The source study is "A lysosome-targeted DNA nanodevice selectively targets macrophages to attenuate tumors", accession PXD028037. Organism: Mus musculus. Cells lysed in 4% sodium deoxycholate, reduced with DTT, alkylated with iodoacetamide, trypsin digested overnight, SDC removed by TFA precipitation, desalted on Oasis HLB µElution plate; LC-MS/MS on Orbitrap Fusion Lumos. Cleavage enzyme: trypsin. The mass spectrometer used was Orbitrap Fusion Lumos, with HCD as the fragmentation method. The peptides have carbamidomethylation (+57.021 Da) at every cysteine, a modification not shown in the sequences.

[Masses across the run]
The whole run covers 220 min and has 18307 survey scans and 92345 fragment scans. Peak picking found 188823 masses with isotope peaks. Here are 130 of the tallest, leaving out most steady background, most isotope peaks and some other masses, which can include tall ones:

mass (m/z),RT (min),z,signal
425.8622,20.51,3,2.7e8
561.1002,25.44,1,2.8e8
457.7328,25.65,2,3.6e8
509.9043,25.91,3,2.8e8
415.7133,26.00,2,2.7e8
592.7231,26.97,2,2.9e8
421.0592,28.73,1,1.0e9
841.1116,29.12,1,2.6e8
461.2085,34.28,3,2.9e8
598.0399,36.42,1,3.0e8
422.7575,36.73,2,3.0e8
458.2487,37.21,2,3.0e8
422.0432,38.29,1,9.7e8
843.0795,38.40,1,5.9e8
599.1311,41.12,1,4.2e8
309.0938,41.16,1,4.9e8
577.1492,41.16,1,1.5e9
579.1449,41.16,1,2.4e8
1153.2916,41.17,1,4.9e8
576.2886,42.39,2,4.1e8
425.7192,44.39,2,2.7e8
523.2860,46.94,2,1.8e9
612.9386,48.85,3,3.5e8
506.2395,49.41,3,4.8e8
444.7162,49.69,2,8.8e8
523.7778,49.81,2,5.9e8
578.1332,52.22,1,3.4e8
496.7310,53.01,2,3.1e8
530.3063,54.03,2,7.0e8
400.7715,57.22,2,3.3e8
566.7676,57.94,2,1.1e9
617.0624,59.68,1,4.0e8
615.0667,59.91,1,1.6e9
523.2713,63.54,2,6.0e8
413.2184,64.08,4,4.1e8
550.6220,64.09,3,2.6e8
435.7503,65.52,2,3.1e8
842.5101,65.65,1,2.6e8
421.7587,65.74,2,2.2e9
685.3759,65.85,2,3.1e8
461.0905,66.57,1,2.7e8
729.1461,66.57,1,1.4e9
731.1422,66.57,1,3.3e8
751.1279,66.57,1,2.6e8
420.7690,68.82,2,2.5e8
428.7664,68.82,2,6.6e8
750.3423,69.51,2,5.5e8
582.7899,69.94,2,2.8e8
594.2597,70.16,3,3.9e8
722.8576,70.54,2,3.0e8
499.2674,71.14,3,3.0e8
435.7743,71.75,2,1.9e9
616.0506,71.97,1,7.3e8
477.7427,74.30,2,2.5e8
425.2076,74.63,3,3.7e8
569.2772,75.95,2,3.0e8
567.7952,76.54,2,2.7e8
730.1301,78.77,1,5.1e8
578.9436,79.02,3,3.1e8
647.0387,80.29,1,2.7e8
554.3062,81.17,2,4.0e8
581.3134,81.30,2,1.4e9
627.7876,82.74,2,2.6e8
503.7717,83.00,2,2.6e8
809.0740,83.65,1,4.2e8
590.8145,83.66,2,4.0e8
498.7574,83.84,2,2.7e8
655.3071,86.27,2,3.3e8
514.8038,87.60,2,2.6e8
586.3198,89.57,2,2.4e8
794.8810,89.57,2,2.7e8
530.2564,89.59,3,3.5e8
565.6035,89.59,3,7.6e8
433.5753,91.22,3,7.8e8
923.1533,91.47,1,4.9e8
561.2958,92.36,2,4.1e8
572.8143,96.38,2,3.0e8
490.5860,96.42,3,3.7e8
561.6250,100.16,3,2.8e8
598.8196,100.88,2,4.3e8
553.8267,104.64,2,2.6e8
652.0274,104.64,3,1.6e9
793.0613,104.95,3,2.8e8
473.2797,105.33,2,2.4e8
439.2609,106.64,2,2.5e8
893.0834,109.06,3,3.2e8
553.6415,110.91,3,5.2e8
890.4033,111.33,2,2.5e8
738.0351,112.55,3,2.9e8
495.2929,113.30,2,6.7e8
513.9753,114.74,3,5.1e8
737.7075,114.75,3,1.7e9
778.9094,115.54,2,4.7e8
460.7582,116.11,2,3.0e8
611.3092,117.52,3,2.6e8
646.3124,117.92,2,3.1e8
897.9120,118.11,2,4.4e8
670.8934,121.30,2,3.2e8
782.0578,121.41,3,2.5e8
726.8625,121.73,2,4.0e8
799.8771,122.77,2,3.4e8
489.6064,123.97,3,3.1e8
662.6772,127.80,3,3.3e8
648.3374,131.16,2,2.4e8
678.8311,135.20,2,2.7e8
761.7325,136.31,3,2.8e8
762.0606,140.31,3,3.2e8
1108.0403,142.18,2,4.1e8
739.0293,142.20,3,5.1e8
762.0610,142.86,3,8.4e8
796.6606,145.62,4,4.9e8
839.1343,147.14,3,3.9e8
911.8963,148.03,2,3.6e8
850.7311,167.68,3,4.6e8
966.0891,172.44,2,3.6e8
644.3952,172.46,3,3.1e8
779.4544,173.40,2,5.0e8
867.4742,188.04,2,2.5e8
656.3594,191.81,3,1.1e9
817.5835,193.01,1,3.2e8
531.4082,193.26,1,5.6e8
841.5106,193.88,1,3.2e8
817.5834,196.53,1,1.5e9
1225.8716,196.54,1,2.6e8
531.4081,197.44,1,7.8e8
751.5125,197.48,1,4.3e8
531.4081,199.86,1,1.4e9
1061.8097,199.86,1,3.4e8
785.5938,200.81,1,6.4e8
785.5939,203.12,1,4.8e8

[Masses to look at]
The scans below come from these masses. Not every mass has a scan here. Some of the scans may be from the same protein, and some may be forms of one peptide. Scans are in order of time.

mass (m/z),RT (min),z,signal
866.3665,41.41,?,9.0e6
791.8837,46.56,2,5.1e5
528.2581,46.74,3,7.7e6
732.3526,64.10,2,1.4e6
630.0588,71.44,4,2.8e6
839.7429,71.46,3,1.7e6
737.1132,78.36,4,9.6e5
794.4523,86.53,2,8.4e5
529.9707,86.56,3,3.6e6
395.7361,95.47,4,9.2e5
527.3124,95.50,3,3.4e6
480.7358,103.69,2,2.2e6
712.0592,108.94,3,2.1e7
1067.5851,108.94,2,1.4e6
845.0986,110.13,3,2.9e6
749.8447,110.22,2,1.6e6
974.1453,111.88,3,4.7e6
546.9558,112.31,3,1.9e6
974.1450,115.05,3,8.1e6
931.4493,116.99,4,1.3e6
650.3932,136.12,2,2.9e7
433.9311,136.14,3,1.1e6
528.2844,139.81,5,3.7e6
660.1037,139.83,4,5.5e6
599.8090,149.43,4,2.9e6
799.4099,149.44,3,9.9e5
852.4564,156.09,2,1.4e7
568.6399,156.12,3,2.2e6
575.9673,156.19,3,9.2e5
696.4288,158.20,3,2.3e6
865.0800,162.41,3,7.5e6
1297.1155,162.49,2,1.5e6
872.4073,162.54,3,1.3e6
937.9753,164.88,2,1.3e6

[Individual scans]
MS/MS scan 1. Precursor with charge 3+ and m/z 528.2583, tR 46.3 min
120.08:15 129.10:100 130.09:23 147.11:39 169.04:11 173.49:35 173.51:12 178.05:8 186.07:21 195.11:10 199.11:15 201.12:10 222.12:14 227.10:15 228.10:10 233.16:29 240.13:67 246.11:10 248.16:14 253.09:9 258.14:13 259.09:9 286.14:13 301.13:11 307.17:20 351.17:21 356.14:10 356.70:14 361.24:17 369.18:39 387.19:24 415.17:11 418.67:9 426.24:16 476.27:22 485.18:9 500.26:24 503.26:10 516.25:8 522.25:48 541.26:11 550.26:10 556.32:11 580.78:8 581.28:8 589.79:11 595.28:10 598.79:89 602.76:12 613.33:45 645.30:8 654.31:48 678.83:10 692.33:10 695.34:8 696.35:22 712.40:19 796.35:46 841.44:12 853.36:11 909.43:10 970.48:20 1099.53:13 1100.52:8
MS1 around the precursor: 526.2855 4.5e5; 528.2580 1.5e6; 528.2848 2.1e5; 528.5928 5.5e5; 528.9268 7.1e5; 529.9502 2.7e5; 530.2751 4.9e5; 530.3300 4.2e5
What each peak is:
147.11,y1
248.16,y2
361.24,y3
476.27,y4
613.33,y5
307.17,y5++
712.40,y6
356.70,y6++
841.44,y7
970.48,y8
1099.53,y9
550.26,y9++
598.79,y10++
258.14,b2
387.19,b3
129.10,y1-H2O
130.09,y1-NH3
541.26,y9-H2O++
589.79,y10-H2O++
654.31,y11-H2O++
240.13,b2-H2O
369.18,b3-H2O
602.76,b10-H2O++
522.25,prec-H2O+++
199.11,internal-EP-CO
227.10,internal-EP
253.09,internal-HD
259.09,internal-EE
356.14,internal-EPE
485.18,internal-EPEE
Sequence: EKEPEEEVHDLTK
Match confidence: confident, 99%
Competing matches: nothing close

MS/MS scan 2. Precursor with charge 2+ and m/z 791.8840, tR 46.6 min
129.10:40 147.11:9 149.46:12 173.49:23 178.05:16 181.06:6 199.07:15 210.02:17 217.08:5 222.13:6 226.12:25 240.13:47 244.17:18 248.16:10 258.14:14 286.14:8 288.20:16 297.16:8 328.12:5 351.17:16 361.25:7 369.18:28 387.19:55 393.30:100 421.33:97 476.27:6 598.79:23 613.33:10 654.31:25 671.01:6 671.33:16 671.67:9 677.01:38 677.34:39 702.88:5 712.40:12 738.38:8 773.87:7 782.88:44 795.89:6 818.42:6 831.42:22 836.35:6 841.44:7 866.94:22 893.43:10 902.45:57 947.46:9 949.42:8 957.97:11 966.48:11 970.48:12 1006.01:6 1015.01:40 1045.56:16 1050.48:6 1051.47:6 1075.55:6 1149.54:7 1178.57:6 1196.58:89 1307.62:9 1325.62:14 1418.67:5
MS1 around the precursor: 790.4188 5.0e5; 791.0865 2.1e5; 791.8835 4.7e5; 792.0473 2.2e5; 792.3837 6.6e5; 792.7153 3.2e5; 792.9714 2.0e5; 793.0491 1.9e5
The same neutral mass as scan 1, in a different charge state and at about the same time. Shared peaks include that scan's y2, y3, y4, y5, y6, y7, y8 and y10++.
What each peak is:
147.11,y1
248.16,y2
361.25,y3
476.27,y4
613.33,y5
712.40,y6
841.44,y7
970.48,y8
1196.58,y10
598.79,y10++
1325.62,y11
258.14,b2
387.19,b3
129.10,y1-H2O
1178.57,y10-H2O
1307.62,y11-H2O
654.31,y11-H2O++
240.13,b2-H2O
369.18,b3-H2O
782.88,prec-H2O++
Sequence: EKEPEEEVHDLTK
Match confidence: confident, 99%
Competing matches: nothing close

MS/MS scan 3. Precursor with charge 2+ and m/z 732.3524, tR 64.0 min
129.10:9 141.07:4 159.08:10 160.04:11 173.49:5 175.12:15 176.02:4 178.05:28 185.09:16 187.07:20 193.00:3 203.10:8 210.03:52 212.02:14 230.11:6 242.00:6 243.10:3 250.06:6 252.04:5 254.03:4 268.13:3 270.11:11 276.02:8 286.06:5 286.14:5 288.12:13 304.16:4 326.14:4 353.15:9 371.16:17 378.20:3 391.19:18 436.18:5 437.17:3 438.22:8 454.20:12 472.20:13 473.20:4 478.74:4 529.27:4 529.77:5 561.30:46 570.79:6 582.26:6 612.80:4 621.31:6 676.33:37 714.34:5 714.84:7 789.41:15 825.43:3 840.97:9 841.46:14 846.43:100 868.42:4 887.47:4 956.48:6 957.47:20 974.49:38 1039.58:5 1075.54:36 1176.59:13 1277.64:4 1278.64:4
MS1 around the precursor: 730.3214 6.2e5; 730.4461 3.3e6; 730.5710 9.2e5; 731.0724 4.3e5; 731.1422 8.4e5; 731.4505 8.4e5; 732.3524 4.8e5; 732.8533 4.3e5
What each peak is:
175.12,y1
304.16,y2
561.30,y5
676.33,y6
1277.64,y12
472.20,b9-NH3++
1278.64,y12 isotope
Sequence: WLGKGMDDGSLER
Match confidence: fairly confident, 90%
Competing matches: nothing close

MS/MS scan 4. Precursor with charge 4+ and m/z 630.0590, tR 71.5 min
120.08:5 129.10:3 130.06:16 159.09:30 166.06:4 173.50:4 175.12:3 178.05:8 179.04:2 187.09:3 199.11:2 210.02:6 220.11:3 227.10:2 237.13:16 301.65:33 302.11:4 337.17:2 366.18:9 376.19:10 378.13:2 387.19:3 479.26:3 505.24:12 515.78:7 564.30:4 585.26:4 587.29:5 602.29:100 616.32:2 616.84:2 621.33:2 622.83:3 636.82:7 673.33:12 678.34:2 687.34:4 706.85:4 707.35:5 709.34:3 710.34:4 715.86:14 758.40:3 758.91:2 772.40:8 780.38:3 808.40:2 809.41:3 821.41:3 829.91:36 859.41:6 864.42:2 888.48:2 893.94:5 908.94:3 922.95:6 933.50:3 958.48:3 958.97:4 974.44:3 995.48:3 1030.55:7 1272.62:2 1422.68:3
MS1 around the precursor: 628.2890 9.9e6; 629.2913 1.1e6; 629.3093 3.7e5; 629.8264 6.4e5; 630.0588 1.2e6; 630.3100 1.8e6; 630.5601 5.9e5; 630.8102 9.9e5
What each peak is:
175.12,y1
376.19,y3
505.24,y4
602.29,y5
301.65,y5++
673.33,y6
337.17,y6++
859.41,y7
974.44,y8
237.13,b2
366.18,b3
479.26,b4
587.29,b10++
1272.62,b11
636.82,b11++
687.34,b12++
715.86,b13++
772.40,b14++
829.91,b15++
922.95,b16++
958.48,b17++
585.26,y5-NH3
678.34,b12-H2O++
706.85,b13-H2O++
707.35,b13-NH3++
199.11,internal-PE-CO
227.10,internal-PE
302.11,internal-DW
387.19,internal-TGID
159.09,immonium W
958.97,b17++ isotope
Sequence: VHELKEHN(deam)GQVTGIDWAPESNR
Match confidence: fairly confident, 90%
Competing matches: nothing close

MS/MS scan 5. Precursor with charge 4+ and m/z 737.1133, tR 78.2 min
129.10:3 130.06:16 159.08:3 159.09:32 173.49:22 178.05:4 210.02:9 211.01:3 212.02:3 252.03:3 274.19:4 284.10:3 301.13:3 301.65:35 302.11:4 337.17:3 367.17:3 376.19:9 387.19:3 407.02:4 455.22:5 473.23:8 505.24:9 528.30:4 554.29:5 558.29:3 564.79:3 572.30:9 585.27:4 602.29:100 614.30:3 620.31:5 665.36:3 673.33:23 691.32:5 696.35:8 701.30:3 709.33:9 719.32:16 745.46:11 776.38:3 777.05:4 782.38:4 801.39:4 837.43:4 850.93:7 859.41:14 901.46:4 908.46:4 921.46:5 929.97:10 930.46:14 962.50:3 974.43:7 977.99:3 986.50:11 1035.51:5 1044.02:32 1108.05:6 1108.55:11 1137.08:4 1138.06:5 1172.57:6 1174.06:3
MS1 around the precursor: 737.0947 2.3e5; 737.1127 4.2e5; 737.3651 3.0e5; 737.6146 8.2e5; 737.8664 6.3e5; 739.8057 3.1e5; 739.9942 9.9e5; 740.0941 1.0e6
Against scan 4, this peptide measures about 428.22 Da heavier. Shared peaks include that scan's y3, y4, y5, y5++, y6, y6++, y7 and y8. Moved by the same mass, divided by the ion's charge: that scan's b2 to 665.36 (b5 here), b10++ to 801.39 (b13++ here), b11++ to 850.93 (b14++ here), b12++ to 901.46 (b15++ here), b13++ to 929.97 (b16++ here).
What each peak is:
376.19,y3
505.24,y4
602.29,y5
301.65,y5++
673.33,y6
337.17,y6++
859.41,y7
974.43,y8
301.13,b2
528.30,b4
665.36,b5
801.39,b13++
850.93,b14++
901.46,b15++
929.97,b16++
620.31,b16+++
986.50,b17++
1044.02,b18++
696.35,b18+++
1137.08,b19++
1172.57,b20++
585.27,y5-NH3
284.10,b2-NH3
776.38,b6-H2O
921.46,b16-NH3++
977.99,b17-NH3++
1035.51,b18-NH3++
159.08,internal-TG
302.11,internal-DW
387.19,internal-TGID
159.09,immonium W
930.46,b16++ isotope
Sequence: WNKVHELKEHN(deam)GQVTGIDWAPESNR
Match confidence: leaning, 70%
Competing matches: nothing close

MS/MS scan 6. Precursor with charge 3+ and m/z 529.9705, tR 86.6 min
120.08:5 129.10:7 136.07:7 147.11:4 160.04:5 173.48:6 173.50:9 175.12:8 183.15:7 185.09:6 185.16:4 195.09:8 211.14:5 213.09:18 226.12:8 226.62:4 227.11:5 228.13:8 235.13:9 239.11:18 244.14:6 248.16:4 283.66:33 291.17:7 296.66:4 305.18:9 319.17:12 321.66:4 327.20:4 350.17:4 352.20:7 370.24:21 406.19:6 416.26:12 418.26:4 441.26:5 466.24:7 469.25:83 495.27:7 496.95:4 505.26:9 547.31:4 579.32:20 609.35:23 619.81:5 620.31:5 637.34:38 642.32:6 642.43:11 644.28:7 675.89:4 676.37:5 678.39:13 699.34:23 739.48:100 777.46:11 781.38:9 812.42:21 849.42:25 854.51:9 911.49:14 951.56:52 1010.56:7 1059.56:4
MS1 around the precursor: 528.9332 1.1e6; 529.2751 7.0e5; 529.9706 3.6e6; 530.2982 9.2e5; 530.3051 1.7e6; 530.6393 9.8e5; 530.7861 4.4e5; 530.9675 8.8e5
What each peak is:
175.12,y1
416.26,y3
642.43,y5
739.48,y6
370.24,y6++
854.51,y7
951.56,y8
244.14,b2
469.25,b4
235.13,b4++
283.66,b5++
637.34,b6
319.17,b6++
849.42,b8
1059.56,b10
227.11,b2-NH3
226.62,b4-NH3++
620.31,b6-NH3
441.26,a4
609.35,a6
183.15,internal-PL-CO
185.09,internal-PD-CO
211.14,internal-PL
213.09,internal-PD
226.12,internal-PQ
Sequence: SRPQPAPDPLLLQR
Match confidence: confident, 99%
Competing matches: nothing close

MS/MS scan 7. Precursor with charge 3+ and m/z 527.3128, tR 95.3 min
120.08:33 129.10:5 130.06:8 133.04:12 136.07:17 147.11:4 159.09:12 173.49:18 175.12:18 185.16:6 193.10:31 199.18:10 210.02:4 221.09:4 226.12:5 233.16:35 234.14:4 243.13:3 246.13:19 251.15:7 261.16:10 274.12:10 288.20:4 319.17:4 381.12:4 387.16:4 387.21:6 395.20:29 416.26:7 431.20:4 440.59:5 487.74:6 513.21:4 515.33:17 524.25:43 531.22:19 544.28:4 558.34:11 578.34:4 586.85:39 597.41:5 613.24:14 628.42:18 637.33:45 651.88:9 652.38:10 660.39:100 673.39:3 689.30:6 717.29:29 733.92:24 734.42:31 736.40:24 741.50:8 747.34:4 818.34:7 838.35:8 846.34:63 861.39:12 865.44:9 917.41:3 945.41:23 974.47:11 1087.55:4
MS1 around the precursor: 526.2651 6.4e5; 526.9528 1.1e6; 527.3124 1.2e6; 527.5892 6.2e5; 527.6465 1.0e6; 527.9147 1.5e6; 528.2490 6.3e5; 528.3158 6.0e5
What each peak is:
175.12,y1
288.20,y2
597.41,y5
558.34,y9++
586.85,y10++
660.39,y11++
440.59,y11+++
733.92,y12++
261.16,b2
578.34,y10-NH3++
651.88,y11-NH3++
233.16,a2
120.08,immonium F
652.38,y11-NH3++ isotope
734.42,y12++ isotope
Sequence: LFFGPQHRPVILR
Match confidence: confident, 99%
Competing matches: nothing close
Likely interfering peptide: RDDGSWEVIEGYR (3+, m/z 527.92): b3 387.16, y3 395.20, y4 524.25, b5 531.22, y5 637.33, b6 717.29, y6 736.40, b7 846.34, y7 865.44, b8 945.41

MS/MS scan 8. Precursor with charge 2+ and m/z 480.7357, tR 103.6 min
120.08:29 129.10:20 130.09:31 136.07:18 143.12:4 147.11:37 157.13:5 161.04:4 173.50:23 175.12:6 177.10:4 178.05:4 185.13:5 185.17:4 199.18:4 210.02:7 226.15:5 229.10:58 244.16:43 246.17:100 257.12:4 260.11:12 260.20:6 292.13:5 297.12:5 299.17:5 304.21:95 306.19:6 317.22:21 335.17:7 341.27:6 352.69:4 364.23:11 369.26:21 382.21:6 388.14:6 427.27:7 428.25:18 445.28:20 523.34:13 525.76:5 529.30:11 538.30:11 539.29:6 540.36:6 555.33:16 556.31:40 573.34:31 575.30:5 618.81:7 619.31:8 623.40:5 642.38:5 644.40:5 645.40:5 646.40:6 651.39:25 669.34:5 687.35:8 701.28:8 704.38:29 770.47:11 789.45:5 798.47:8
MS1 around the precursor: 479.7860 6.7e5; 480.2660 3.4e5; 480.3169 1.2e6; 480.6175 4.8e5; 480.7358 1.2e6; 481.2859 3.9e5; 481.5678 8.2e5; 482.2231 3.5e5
What each peak is: no ion series assigned
Sequence: unassigned

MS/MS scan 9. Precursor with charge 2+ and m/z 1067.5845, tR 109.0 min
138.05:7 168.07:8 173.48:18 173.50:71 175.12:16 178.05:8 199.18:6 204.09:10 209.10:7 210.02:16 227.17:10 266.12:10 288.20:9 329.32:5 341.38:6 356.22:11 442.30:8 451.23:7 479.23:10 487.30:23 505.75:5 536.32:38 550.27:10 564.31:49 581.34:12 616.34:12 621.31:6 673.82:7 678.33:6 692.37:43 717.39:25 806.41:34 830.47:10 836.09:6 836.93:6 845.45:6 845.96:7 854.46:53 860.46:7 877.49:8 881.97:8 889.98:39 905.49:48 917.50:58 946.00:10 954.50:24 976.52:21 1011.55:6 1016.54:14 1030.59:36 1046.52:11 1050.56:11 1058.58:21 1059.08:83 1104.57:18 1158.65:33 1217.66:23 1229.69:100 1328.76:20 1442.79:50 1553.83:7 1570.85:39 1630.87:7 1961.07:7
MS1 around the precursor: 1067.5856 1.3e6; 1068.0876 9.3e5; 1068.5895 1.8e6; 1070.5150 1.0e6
What each peak is:
175.12,y1
288.20,y2
487.30,y4
616.34,y5
717.39,y6
830.47,y7
917.50,y8
1030.59,y9
1158.65,y10
1229.69,y11
1328.76,y12
1442.79,y13
1570.85,y14
854.46,y15++
889.98,y16++
954.50,y17++
227.17,b2
356.22,b3
564.31,b5
692.37,b6
806.41,b7
905.49,b8
976.52,b9
1104.57,b10
1217.66,b11
1553.83,y14-NH3
845.45,y15-H2O++
845.96,y15-NH3++
946.00,y17-NH3++
199.18,a2
536.32,a5
877.49,a8
1058.58,prec-H2O++
1059.08,prec-NH3++
209.10,internal-AH
266.12,internal-HQ
451.23,internal-LEAH
479.23,internal-HQNV
Sequence: ILEAHQNVAQLSLTEAQLR
Match confidence: confident, 99%
Competing matches: nothing close

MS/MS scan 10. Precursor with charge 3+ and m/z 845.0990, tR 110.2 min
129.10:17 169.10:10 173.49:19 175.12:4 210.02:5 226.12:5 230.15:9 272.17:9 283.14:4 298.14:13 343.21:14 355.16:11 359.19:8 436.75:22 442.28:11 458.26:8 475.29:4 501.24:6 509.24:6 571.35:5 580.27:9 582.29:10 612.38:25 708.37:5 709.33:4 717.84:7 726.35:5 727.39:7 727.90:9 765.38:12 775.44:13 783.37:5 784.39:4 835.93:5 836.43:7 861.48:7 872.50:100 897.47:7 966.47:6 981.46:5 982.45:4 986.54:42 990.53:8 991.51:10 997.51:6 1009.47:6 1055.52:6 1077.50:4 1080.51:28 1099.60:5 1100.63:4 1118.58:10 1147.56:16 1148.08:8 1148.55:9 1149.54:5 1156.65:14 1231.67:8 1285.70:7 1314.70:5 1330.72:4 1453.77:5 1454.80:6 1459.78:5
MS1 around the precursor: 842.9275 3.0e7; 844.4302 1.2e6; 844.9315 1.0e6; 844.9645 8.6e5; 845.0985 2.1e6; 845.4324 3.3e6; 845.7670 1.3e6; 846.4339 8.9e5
What each peak is:
175.12,y1
272.17,y2
343.21,y3
442.28,y4
612.38,y6
775.44,y7
872.50,y8
436.75,y8++
986.54,y9
1156.65,y11
1285.70,y12
1453.77,y14
727.39,y14++
501.24,b6
726.35,b8
783.37,b9
1009.47,b11
1080.51,b12
717.84,b16++
709.33,b8-NH3
355.16,b8-NH3++
580.27,b13-H2O++
981.46,b21-NH3++
169.10,internal-AP
226.12,internal-PQ
283.14,internal-PQG
298.14,internal-PEA
509.24,internal-PQGPE
582.29,internal-PAEGLN
727.90,y14++ isotope
Sequence: GGSGNKPQGPEAPAEGLNPYGLVAPR
Match confidence: confident, 99%
Competing matches: nothing close

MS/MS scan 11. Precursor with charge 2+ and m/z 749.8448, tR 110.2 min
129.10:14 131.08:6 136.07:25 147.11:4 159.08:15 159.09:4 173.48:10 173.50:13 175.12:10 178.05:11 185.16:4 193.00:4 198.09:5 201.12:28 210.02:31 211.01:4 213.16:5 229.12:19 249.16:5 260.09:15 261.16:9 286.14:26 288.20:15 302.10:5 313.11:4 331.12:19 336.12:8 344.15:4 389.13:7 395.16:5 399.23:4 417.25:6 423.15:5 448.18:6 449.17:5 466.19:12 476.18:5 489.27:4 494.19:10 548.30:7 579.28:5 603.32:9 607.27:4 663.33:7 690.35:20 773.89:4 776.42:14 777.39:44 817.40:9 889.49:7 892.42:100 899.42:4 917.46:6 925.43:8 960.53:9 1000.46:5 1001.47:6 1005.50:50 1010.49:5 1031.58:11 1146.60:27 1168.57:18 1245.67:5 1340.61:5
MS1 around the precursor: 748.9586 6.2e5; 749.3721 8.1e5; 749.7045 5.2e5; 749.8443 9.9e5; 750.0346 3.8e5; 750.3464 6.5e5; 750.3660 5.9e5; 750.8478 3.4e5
What each peak is:
175.12,y1
288.20,y2
417.25,y3
603.32,y4
690.35,y5
777.39,y6
892.42,y7
1005.50,y8
1168.57,y9
1340.61,y11
159.08,b2
331.12,b4
494.19,b5
607.27,b6
399.23,y3-H2O
198.09,b3-H2O
313.11,b4-H2O
476.18,b5-H2O
131.08,a2
466.19,a5
579.28,a6
201.12,internal-ID-CO
229.12,internal-ID
260.09,internal-SGD
336.12,internal-GDY
423.15,internal-SGDY
136.07,immonium Y
159.09,immonium W
Sequence: ASGDYIDSSWELR
Match confidence: confident, 99%
Competing matches: nothing close

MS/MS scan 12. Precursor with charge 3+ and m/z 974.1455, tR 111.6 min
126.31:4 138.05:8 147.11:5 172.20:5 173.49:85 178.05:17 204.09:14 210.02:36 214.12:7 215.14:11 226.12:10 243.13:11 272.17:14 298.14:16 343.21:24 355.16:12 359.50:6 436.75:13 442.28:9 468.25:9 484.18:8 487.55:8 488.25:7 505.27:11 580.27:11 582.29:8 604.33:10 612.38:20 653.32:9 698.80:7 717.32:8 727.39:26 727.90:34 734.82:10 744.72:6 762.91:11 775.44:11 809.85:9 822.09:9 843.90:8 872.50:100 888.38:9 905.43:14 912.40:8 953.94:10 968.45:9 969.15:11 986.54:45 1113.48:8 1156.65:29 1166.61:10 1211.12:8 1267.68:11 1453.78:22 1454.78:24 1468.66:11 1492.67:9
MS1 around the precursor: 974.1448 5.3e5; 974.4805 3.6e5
Relative to scan 10, this peptide measures about 387.14 Da heavier. The peaks in common include that scan's y6, y7, y8, y8++, y9, y11, y14 and y14++. Moved by the same mass: scan 10's b6 to 888.38 (b11 here), b8 to 1113.48 (b13 here).
What each peak is:
272.17,y2
343.21,y3
442.28,y4
612.38,y6
775.44,y7
872.50,y8
436.75,y8++
986.54,y9
1156.65,y11
1453.78,y14
727.39,y14++
762.91,y15++
1166.61,y23++
888.38,b11
1113.48,b13
698.80,b16++
1267.68,y12-H2O
484.18,b7-H2O
809.85,b19-NH3++
968.45,prec-NH3+++
226.12,internal-PQ
298.14,internal-PEA
355.16,internal-GPEA
468.25,internal-PAEGL
488.25,internal-LNPY
580.27,internal-PQGPEA
582.29,internal-PAEGLN
727.90,y14++ isotope
1454.78,y14 isotope
Sequence: AGGSN(deam)GGSGNKPQGPEAPAEGLNPYGLVAPR
Match confidence: leaning, 80%
Competing matches: nothing close

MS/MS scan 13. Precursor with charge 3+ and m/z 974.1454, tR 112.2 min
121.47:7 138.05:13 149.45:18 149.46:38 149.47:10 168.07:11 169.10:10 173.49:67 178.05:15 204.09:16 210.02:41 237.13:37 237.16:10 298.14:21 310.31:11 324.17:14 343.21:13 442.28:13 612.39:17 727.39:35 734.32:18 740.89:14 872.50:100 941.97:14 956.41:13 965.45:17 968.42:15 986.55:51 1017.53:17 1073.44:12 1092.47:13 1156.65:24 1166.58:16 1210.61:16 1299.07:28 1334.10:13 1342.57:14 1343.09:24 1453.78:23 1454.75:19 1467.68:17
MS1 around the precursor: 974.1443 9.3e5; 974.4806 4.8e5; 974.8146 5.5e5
What each peak is:
343.21,y3
442.28,y4
612.39,y6
872.50,y8
986.55,y9
1156.65,y11
1453.78,y14
727.39,y14++
1210.61,y24++
734.32,b17++
968.42,b12-NH3
298.14,internal-PEA
Sequence: AGGSNGGSGN(deam)KPQGPEAPAEGLNPYGLVAPR
Match confidence: tentative, 40%
Competing matches: AGGSN(deam)GGSGNKPQGPEAPAEGLNPYGLVAPR [doubtful, 25%]; AGGSNGGSGNKPQ(deam)GPEAPAEGLNPYGLVAPR [doubtful, 20%]

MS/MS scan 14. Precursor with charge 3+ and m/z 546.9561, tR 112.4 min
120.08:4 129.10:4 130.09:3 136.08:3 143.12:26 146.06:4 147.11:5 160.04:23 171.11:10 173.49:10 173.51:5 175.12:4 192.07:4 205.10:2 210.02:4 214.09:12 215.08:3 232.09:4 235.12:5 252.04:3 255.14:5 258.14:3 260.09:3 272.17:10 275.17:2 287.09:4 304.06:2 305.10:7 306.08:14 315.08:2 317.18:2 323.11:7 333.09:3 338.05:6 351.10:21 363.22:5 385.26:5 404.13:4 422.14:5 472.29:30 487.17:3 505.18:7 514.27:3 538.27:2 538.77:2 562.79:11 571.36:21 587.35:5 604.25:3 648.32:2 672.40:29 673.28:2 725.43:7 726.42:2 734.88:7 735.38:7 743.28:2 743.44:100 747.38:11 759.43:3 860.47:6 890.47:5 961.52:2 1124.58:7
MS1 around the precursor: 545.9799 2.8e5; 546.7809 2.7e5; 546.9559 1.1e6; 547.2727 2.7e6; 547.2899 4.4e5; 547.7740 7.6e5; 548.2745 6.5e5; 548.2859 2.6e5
What each peak is:
147.11,y1
275.17,y2
759.43,y6
890.47,y7
514.27,y8++
1124.58,y9
562.79,y9++
734.88,y13++
171.11,b2
258.14,b3
129.10,y1-H2O
130.09,y1-NH3
143.12,a2
735.38,y13++ isotope
Sequence: AVSSGLPHMIEELQK
Match confidence: confident, 99%
Competing matches: nothing close

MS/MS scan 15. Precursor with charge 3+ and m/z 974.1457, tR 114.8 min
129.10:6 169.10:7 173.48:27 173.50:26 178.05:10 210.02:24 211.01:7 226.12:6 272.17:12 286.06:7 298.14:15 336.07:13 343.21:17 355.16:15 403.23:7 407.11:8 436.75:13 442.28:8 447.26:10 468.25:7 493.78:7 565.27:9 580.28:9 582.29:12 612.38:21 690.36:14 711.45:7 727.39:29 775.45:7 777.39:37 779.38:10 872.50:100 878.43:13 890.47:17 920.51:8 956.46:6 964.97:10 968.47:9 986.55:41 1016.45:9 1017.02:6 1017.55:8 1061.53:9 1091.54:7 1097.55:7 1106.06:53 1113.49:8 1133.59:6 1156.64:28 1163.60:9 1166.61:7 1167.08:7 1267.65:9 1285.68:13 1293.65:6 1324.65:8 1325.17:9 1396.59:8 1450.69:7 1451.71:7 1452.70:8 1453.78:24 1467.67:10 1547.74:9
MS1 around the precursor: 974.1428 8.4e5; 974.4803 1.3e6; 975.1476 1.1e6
Relative to scan 10, the neutral mass is about 387.14 Da heavier. Shared peaks include that scan's y7, y8, y8++, y9, y11, y12, y14 and y14++. Shifted by that mass: scan 10's b8 to 1113.49 (b13 here), b11 to 1396.59 (b16 here), b12 to 1467.67 (b17 here).
What each peak is:
272.17,y2
343.21,y3
442.28,y4
612.38,y6
775.45,y7
872.50,y8
436.75,y8++
986.55,y9
493.78,y9++
1156.64,y11
1285.68,y12
1453.78,y14
727.39,y14++
1017.02,y20++
1166.61,y23++
1324.65,y27++
1113.49,b13
1396.59,b16
1467.67,b17
1016.45,b23-NH3++
968.47,prec-NH3+++
169.10,internal-AP
226.12,internal-PQ
298.14,internal-PEA
355.16,internal-GPEA
582.29,internal-PAEGLN
Sequence: AGGSN(deam)GGSGNKPQGPEAPAEGLNPYGLVAPR
Match confidence: leaning, 80%
Competing matches: AGGSNGGSGN(deam)KPQGPEAPAEGLNPYGLVAPR [doubtful, 15%]

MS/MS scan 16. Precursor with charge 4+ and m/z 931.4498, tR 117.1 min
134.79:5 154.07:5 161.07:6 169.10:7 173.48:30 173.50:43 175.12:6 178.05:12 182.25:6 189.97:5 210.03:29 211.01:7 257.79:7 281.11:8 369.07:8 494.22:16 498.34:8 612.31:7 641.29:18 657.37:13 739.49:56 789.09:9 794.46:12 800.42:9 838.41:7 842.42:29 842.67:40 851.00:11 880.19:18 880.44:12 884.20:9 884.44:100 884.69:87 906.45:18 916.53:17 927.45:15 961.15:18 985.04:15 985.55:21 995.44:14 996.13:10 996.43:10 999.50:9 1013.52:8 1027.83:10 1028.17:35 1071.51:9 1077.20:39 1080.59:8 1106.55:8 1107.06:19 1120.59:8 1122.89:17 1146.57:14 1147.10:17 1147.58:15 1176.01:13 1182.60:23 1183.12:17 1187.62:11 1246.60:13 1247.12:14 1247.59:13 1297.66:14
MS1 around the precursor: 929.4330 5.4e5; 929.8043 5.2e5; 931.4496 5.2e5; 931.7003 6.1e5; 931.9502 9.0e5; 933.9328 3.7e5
What each peak is:
175.12,y1
739.49,y6
794.46,y14++
851.00,y15++
916.53,y16++
985.04,y17++
1146.57,y19++
1027.83,y27+++
494.22,b5
641.29,b6
161.07,a2
1028.17,y27+++ isotope
Sequence: GMPAHFSDSAQTEACYHMLSRPQPAPDPLLLQR as its M+1 isotope
Match confidence: fairly confident, 90%
Competing matches: nothing close

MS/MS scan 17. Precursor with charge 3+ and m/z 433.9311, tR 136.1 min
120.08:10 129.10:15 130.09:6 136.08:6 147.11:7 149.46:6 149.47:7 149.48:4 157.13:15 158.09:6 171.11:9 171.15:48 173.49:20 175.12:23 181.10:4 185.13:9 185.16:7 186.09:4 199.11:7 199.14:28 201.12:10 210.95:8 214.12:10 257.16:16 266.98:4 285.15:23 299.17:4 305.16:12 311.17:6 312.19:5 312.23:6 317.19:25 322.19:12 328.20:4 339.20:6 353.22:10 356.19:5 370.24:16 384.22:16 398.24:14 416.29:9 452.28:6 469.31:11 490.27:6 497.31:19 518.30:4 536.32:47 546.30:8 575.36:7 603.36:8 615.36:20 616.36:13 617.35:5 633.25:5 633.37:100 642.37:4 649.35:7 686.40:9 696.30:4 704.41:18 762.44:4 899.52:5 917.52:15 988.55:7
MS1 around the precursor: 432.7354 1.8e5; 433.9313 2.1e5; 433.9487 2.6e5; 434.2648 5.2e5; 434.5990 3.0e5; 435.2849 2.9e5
What each peak is:
175.12,y1
322.19,y2
536.32,y4
633.37,y5
317.19,y5++
704.41,y6
917.52,y9
988.55,y10
199.14,b2
312.23,b3
497.31,b6
158.09,y1-NH3
305.16,y2-NH3
518.30,y4-H2O
615.36,y5-H2O
686.40,y6-H2O
899.52,y9-H2O
171.15,a2
469.31,a6
157.13,internal-LA-CO
171.11,internal-VA
181.10,internal-PT-H2O
185.13,internal-LA
186.09,internal-AGG
199.11,internal-PT
214.12,internal-GGV
285.15,internal-AGGV
299.17,internal-LAGG
312.19,internal-PTL
120.08,immonium F
Sequence: VVLAGGVAPTLFR
Match confidence: confident, 99%
Competing matches: nothing close

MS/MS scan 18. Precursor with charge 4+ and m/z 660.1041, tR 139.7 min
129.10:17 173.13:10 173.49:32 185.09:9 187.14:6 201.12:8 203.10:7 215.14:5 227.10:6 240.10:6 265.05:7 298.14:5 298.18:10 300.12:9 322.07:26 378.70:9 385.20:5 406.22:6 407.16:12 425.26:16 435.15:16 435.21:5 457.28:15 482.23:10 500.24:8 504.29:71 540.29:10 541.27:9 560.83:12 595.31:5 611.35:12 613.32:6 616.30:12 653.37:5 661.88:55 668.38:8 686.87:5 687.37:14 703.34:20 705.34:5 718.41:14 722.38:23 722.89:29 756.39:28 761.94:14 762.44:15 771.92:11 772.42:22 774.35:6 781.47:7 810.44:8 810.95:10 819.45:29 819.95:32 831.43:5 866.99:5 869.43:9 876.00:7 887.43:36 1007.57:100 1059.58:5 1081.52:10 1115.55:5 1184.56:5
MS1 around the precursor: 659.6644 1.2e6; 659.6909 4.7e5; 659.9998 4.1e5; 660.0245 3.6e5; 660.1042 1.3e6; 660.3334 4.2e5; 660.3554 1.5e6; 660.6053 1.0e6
What each peak is:
425.26,y3
540.29,y4
668.38,y5
781.47,y6
1007.57,y8
504.29,y8++
560.83,y9++
611.35,y10++
661.88,y11++
718.41,y12++
761.94,y13++
819.45,y14++
876.00,y15++
457.28,b5
756.39,b8
378.70,b8++
887.43,b9
653.37,y11-NH3++
810.44,y14-H2O++
866.99,y15-H2O++
435.21,b9-H2O++
1184.56,b12-H2O
173.13,internal-SL-CO
185.09,internal-PS
187.14,internal-LT-CO
201.12,internal-SL
203.10,internal-TT
215.14,internal-LT
227.10,internal-PE
300.12,internal-PSD
762.44,y13++ isotope
810.95,y14-H2O++ isotope
819.95,y14++ isotope
Sequence: LKGSAPSDMLDSLTTIPELKDHLR
Match confidence: confident, 99%
Competing matches: nothing close

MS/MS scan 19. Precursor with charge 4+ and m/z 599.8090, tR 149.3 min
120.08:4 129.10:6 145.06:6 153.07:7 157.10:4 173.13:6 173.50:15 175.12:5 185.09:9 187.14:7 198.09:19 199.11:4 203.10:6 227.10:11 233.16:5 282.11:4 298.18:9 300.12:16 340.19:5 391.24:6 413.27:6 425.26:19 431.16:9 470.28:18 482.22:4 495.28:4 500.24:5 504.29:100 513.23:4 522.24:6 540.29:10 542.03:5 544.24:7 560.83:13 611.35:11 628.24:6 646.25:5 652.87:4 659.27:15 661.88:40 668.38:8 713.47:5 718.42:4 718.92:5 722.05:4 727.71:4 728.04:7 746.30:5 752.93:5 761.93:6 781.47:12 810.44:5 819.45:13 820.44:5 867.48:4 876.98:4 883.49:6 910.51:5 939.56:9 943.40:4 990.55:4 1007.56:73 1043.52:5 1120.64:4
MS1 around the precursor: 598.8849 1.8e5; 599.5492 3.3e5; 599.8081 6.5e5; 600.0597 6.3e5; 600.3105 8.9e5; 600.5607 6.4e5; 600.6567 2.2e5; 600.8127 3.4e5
Compared with scan 18, the neutral mass is about 241.18 Da lighter. Recurring here: scan 18's y8, y8++, y9++, y10++, y11++, y12++, y13++ and y14++. Shifted by that mass: scan 18's b9 to 646.25 (b7 here).
What each peak is:
175.12,y1
425.26,y3
540.29,y4
668.38,y5
781.47,y6
391.24,y6++
910.51,y7
1007.56,y8
504.29,y8++
1120.64,y9
560.83,y9++
611.35,y10++
661.88,y11++
718.42,y12++
761.93,y13++
819.45,y14++
727.71,y19+++
145.06,b2
646.25,b7
495.28,y8-H2O++
652.87,y11-H2O++
752.93,y13-H2O++
810.44,y14-H2O++
867.48,y15-NH3++
198.09,b3-H2O
628.24,b7-H2O
157.10,internal-PS-CO
185.09,internal-PS
199.11,internal-PE-CO
203.10,internal-TT
227.10,internal-PE
282.11,internal-PSD-H2O
300.12,internal-PSD
340.19,internal-IPE
431.16,internal-PSDM
544.24,internal-PSDML
659.27,internal-PSDMLD
718.92,y12++ isotope
728.04,y19+++ isotope
Sequence: GSAPSDMLDSLTTIPELKDHLR
Match confidence: confident, 99%
Competing matches: nothing close

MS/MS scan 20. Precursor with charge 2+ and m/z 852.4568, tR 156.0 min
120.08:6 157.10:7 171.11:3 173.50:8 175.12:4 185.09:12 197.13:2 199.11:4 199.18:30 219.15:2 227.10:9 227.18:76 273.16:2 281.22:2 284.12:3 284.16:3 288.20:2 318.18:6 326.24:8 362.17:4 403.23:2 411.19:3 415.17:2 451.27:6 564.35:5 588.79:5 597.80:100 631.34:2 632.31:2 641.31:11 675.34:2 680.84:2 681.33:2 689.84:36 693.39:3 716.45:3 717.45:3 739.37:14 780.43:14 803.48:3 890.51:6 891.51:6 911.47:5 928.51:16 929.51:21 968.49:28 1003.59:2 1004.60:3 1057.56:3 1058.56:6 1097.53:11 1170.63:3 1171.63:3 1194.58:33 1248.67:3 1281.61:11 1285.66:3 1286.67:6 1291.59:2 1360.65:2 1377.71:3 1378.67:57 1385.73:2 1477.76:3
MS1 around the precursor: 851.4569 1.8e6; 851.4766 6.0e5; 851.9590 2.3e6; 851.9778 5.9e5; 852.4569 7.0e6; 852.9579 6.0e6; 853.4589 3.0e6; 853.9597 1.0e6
What each peak is:
175.12,y1
288.20,y2
451.27,y3
564.35,y4
693.39,y5
780.43,y6
911.47,y7
968.49,y8
1097.53,y9
1194.58,y10
597.80,y10++
1281.61,y11
641.31,y11++
1378.67,y12
689.84,y12++
739.37,y13++
227.18,b2
326.24,b3
588.79,y10-H2O++
632.31,y11-H2O++
1360.65,y12-H2O
680.84,y12-H2O++
199.18,a2
157.10,internal-PS-CO
185.09,internal-PS
197.13,internal-VP
199.11,internal-PE-CO
227.10,internal-PE
284.12,internal-PEG
284.16,internal-VPS
411.19,internal-PSPE
415.17,internal-PEGM
681.33,y12-H2O++ isotope
Sequence: LLVPSPEGMSEIYLR
Match confidence: confident, 99%
Competing matches: nothing close
Likely interfering peptide: AVFVDLEPTVIDEVR (2+, m/z 851.46): b2 171.11, b3 318.18, y3 403.23, y5 631.34, y8 928.51, y9 1057.56, y10 1170.63, y11 1285.66

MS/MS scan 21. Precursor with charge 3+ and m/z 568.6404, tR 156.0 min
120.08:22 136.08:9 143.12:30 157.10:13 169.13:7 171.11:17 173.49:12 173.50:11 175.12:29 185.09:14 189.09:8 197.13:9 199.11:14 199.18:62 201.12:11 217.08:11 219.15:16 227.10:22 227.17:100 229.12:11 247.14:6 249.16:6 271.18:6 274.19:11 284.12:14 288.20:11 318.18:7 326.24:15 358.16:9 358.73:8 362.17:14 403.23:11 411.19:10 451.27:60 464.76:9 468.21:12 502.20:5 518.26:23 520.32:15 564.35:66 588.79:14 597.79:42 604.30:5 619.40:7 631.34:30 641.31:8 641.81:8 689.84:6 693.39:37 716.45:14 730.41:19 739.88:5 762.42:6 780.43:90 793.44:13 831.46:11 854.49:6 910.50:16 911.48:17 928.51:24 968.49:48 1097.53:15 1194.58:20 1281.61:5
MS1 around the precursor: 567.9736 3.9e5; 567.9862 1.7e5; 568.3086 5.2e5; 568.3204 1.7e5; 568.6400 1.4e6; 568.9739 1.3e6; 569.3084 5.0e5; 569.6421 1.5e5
The same neutral mass as scan 20, in a different charge state and at about the same time. Shared peaks include scan 20's y6, y8, y9, y10, y10++, y11, y11++ and y12++.
What each peak is:
175.12,y1
288.20,y2
451.27,y3
564.35,y4
693.39,y5
780.43,y6
968.49,y8
1097.53,y9
1194.58,y10
597.79,y10++
1281.61,y11
641.31,y11++
689.84,y12++
227.17,b2
326.24,b3
793.44,b8
271.18,y2-NH3
762.42,y6-H2O
588.79,y10-H2O++
199.18,a2
157.10,internal-PS-CO
169.13,internal-VP-CO
185.09,internal-PS
189.09,internal-SE-CO
197.13,internal-VP
199.11,internal-PE-CO
217.08,internal-SE
227.10,internal-PE
284.12,internal-PEG
411.19,internal-PSPE
468.21,internal-PSPEG
502.20,internal-PEGMS
136.08,immonium Y
641.81,y11++ isotope
Sequence: LLVPSPEGMSEIYLR
Match confidence: confident, 99%
Competing matches: nothing close
Likely interfering peptide: AVFVDLEPTVIDEVR (3+, m/z 567.97): b2 171.11, y2 274.19, b3 318.18, y3 403.23, y4 518.26, y5 631.34, y6 730.41, y7 831.46, y8 928.51

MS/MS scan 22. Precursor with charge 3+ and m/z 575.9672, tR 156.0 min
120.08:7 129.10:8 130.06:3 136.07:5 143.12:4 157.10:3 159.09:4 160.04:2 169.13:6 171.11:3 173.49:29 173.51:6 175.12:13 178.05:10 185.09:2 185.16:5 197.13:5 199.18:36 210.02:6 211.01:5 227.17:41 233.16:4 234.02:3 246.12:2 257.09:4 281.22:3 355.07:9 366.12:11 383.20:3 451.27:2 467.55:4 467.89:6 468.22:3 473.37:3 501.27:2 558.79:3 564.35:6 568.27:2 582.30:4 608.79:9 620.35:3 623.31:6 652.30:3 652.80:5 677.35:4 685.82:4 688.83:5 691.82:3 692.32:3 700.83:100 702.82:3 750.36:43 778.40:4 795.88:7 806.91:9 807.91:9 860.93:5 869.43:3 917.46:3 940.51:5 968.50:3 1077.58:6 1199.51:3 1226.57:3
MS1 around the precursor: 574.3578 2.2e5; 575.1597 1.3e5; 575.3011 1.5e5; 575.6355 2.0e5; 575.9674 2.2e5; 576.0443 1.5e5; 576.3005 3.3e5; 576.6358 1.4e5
Against scan 21, this peptide measures about 21.98 Da heavier. Recurring here: scan 21's b2, y1, y3 and y4. Moved by the same mass, divided by the ion's charge: that scan's y10++ to 608.79, y11++ to 652.30, y12++ to 700.83.
What each peak is:
175.12,y1
451.27,y3
564.35,y4
608.79,y10++
652.30,y11++
700.83,y12++
750.36,y13++
806.91,y14++
227.17,b2
691.82,y12-H2O++
692.32,y12-NH3++
199.18,a2
157.10,internal-PS-CO
169.13,internal-VP-CO
185.09,internal-PS
197.13,internal-VP
136.07,immonium Y
652.80,y11++ isotope
Sequence: LLVPSPEGMSEIYLR and a sodium ion in place of a proton (+21.982 Da), position not fixed by the fragments
Match confidence: fairly confident, 90%
Competing matches: nothing close

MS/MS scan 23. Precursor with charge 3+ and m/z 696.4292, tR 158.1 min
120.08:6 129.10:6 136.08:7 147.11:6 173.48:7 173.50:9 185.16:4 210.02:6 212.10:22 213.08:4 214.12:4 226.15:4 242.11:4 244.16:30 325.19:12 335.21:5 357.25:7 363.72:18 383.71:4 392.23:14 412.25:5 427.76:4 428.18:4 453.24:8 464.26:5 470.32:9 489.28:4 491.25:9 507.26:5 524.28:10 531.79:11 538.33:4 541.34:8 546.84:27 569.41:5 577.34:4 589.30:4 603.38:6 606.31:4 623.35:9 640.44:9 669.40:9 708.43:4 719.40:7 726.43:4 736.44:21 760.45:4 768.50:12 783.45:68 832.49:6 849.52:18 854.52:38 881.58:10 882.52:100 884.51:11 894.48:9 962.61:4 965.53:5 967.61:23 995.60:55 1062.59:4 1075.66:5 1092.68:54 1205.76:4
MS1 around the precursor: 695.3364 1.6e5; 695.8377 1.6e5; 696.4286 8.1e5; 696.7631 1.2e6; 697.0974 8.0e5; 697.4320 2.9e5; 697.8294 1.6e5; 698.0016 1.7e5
What each peak is:
147.11,y1
244.16,y2
357.25,y3
569.41,y5
640.44,y6
768.50,y7
881.58,y8
1092.68,y10
546.84,y10++
1205.76,y11
603.38,y11++
541.34,b5
669.40,b6
335.21,b6++
726.43,b7
363.72,b7++
783.45,b8
392.23,b8++
882.52,b9
995.60,b10
129.10,y1-H2O
226.15,y2-H2O
1075.66,y10-NH3
538.33,y10-NH3++
120.08,b2-NH3++
383.71,b8-NH3++
854.52,a9
967.61,a10
212.10,internal-PN
214.12,internal-GGV
325.19,internal-LPN
412.25,internal-IQAV
453.24,internal-PNIQ
524.28,internal-PNIQA
623.35,internal-PNIQAV
Sequence: RVTIAQGGVLPNIQAVLLPK
Match confidence: confident, 99%
Competing matches: nothing close

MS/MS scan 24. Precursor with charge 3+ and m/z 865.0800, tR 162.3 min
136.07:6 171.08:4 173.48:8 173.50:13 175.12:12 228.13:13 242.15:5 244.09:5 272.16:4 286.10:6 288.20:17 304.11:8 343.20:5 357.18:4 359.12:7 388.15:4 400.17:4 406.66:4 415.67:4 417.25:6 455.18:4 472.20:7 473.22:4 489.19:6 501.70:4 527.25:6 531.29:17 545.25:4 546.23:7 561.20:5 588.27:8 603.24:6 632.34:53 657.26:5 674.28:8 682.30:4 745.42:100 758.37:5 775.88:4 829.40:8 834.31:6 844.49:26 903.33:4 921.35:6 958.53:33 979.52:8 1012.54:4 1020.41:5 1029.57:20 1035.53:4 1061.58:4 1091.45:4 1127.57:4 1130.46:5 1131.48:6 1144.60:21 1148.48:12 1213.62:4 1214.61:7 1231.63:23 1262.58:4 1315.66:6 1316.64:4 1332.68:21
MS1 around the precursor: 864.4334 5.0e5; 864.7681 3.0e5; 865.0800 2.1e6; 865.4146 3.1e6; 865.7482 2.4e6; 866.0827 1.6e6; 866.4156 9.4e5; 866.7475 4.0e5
What each peak is:
175.12,y1
288.20,y2
417.25,y3
531.29,y4
632.34,y5
745.42,y6
844.49,y7
958.53,y8
1029.57,y9
1144.60,y10
1231.63,y11
1332.68,y12
228.13,b2
357.18,b3
472.20,b4
603.24,b5
674.28,b6
834.31,b7
921.35,b8
1020.41,b9
1091.45,b10
1148.48,b11
1012.54,y9-NH3
1127.57,y10-NH3
1213.62,y11-H2O
1214.61,y11-NH3
1315.66,y12-NH3
455.18,b4-NH3
657.26,b6-NH3
903.33,b8-H2O
1130.46,b11-H2O
242.15,internal-AGI
244.09,internal-NE
272.16,internal-GIT
286.10,internal-TSD-H2O
304.11,internal-TSD
343.20,internal-AGIT
359.12,internal-NED
388.15,internal-SDAN
Sequence: LNEDMACSVAGITSDANVLTNELR
Match confidence: confident, 99%
Competing matches: nothing close

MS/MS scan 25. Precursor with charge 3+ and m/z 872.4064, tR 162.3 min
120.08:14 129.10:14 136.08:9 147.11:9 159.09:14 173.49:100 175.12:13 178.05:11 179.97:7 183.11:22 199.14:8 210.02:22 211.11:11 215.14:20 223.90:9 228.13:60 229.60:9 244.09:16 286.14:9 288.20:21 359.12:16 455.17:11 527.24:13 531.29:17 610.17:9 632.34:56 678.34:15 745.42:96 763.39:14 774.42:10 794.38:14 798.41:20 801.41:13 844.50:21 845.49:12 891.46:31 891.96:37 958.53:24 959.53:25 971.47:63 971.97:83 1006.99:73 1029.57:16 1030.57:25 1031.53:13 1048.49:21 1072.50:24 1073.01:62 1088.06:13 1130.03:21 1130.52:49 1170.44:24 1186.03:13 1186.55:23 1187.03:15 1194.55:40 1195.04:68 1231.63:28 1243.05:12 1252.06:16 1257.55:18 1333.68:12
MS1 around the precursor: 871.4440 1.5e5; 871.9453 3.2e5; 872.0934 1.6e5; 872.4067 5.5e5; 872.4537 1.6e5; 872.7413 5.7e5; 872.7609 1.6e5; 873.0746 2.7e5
What each peak is: no ion series assigned
Sequence: no peptide assigned

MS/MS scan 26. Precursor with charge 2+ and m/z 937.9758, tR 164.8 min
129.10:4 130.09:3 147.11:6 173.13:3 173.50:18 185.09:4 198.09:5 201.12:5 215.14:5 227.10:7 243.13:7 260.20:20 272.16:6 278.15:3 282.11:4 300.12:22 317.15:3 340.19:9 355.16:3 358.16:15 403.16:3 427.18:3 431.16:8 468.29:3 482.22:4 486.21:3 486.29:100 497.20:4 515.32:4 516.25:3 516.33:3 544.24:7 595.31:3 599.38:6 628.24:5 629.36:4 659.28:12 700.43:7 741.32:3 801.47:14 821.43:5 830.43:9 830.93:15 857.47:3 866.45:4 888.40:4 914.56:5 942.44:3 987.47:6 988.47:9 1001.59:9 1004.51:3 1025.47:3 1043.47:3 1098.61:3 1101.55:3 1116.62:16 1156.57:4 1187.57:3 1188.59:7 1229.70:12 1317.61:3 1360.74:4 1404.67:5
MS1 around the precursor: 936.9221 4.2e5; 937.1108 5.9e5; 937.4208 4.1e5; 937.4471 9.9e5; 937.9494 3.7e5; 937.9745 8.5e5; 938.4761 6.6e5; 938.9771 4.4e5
Relative to scan 19, the neutral mass is about 521.27 Da lighter. Shifted by that mass: that scan's y5 to 147.11 (y1 here), y6 to 260.20 (y2 here), y8 to 486.29 (y4 here), y9 to 599.38 (y5 here).
What each peak is:
147.11,y1
260.20,y2
486.29,y4
599.38,y5
700.43,y6
801.47,y7
914.56,y8
1001.59,y9
1116.62,y10
1229.70,y11
1360.74,y12
830.43,y15++
129.10,y1-H2O
130.09,y1-NH3
468.29,y4-H2O
1098.61,y10-H2O
821.43,y15-H2O++
198.09,b3-H2O
497.20,b6-H2O
628.24,b7-H2O
741.32,b8-H2O
173.13,internal-SL-CO
185.09,internal-PS
201.12,internal-SL
215.14,internal-LT
227.10,internal-PE
243.13,internal-EL
282.11,internal-PSD-H2O
300.12,internal-PSD
340.19,internal-IPE
431.16,internal-PSDM
544.24,internal-PSDML
659.28,internal-PSDMLD
830.93,y15++ isotope
Sequence: GSAPSDMLDSLTTIPELK
Match confidence: confident, 99%
Competing matches: nothing close

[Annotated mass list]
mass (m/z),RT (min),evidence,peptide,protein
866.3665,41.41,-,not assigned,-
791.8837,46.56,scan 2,EKEPEEEVHDLTK,Fermt3
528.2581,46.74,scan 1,EKEPEEEVHDLTK,Fermt3
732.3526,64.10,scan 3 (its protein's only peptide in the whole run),WLGKGMDDGSLER,Dennd5a (rests on one peptide)
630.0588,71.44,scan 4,VHELKEHN(deam)GQVTGIDWAPESNR,Arpc1b
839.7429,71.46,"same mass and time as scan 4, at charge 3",VHELKEHN(deam)GQVTGIDWAPESNR,Arpc1b
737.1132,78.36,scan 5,WNKVHELKEHN(deam)GQVTGIDWAPESNR (uncertain),"Arpc1b, if the peptide is right"
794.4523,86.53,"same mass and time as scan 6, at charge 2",SRPQPAPDPLLLQR,Fermt3
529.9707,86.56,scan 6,SRPQPAPDPLLLQR,Fermt3
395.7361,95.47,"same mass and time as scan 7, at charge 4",LFFGPQHRPVILR,Fermt3
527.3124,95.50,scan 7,LFFGPQHRPVILR,Fermt3
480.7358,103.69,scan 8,not assigned,-
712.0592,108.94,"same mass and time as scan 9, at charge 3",ILEAHQNVAQLSLTEAQLR,Fermt3
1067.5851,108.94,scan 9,ILEAHQNVAQLSLTEAQLR,Fermt3
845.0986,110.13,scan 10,GGSGNKPQGPEAPAEGLNPYGLVAPR,Fermt3
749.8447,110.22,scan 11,ASGDYIDSSWELR,Fermt3
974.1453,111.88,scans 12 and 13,AGGSN(deam)GGSGNKPQGPEAPAEGLNPYGLVAPR (uncertain),"Fermt3, if the peptide is right"
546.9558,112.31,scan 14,AVSSGLPHMIEELQK,Cul2
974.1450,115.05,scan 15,AGGSN(deam)GGSGNKPQGPEAPAEGLNPYGLVAPR (site uncertain),Fermt3
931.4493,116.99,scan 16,GMPAHFSDSAQTEACYHMLSRPQPAPDPLLLQR as its M+1 isotope,Fermt3
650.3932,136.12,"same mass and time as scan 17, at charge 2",VVLAGGVAPTLFR,Fermt3
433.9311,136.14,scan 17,VVLAGGVAPTLFR,Fermt3
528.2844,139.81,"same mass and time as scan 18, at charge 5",LKGSAPSDMLDSLTTIPELKDHLR,Fermt3
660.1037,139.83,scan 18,LKGSAPSDMLDSLTTIPELKDHLR,Fermt3
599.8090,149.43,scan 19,GSAPSDMLDSLTTIPELKDHLR,Fermt3
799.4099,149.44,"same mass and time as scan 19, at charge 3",GSAPSDMLDSLTTIPELKDHLR,Fermt3
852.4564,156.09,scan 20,LLVPSPEGMSEIYLR,Fermt3
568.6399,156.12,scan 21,LLVPSPEGMSEIYLR,Fermt3
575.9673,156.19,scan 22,"LLVPSPEGMSEIYLR plus a sodium ion in place of a proton (+21.982 Da), site not determined",Fermt3
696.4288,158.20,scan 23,RVTIAQGGVLPNIQAVLLPK,H2ac4 (or a close relative)
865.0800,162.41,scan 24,LNEDMACSVAGITSDANVLTNELR,Psma4
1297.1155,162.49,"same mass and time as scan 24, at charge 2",LNEDMACSVAGITSDANVLTNELR,Psma4
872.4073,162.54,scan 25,not assigned,-
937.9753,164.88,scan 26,GSAPSDMLDSLTTIPELK,Fermt3

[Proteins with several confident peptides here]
- Scans 1, 2, 6, 7, 9, 10, 11, 13, 15, 16, 17, 18, 19, 20, 21, 22 and 26: 13 peptides of Fermitin family homolog 3 (Fermt3, Q8K1B8). These scans cover residues 7-19, 91-103, 154-212, 334-357, 420-434, 478-508 and 522-540 of its 665 residues. Scan 12 may belong here too.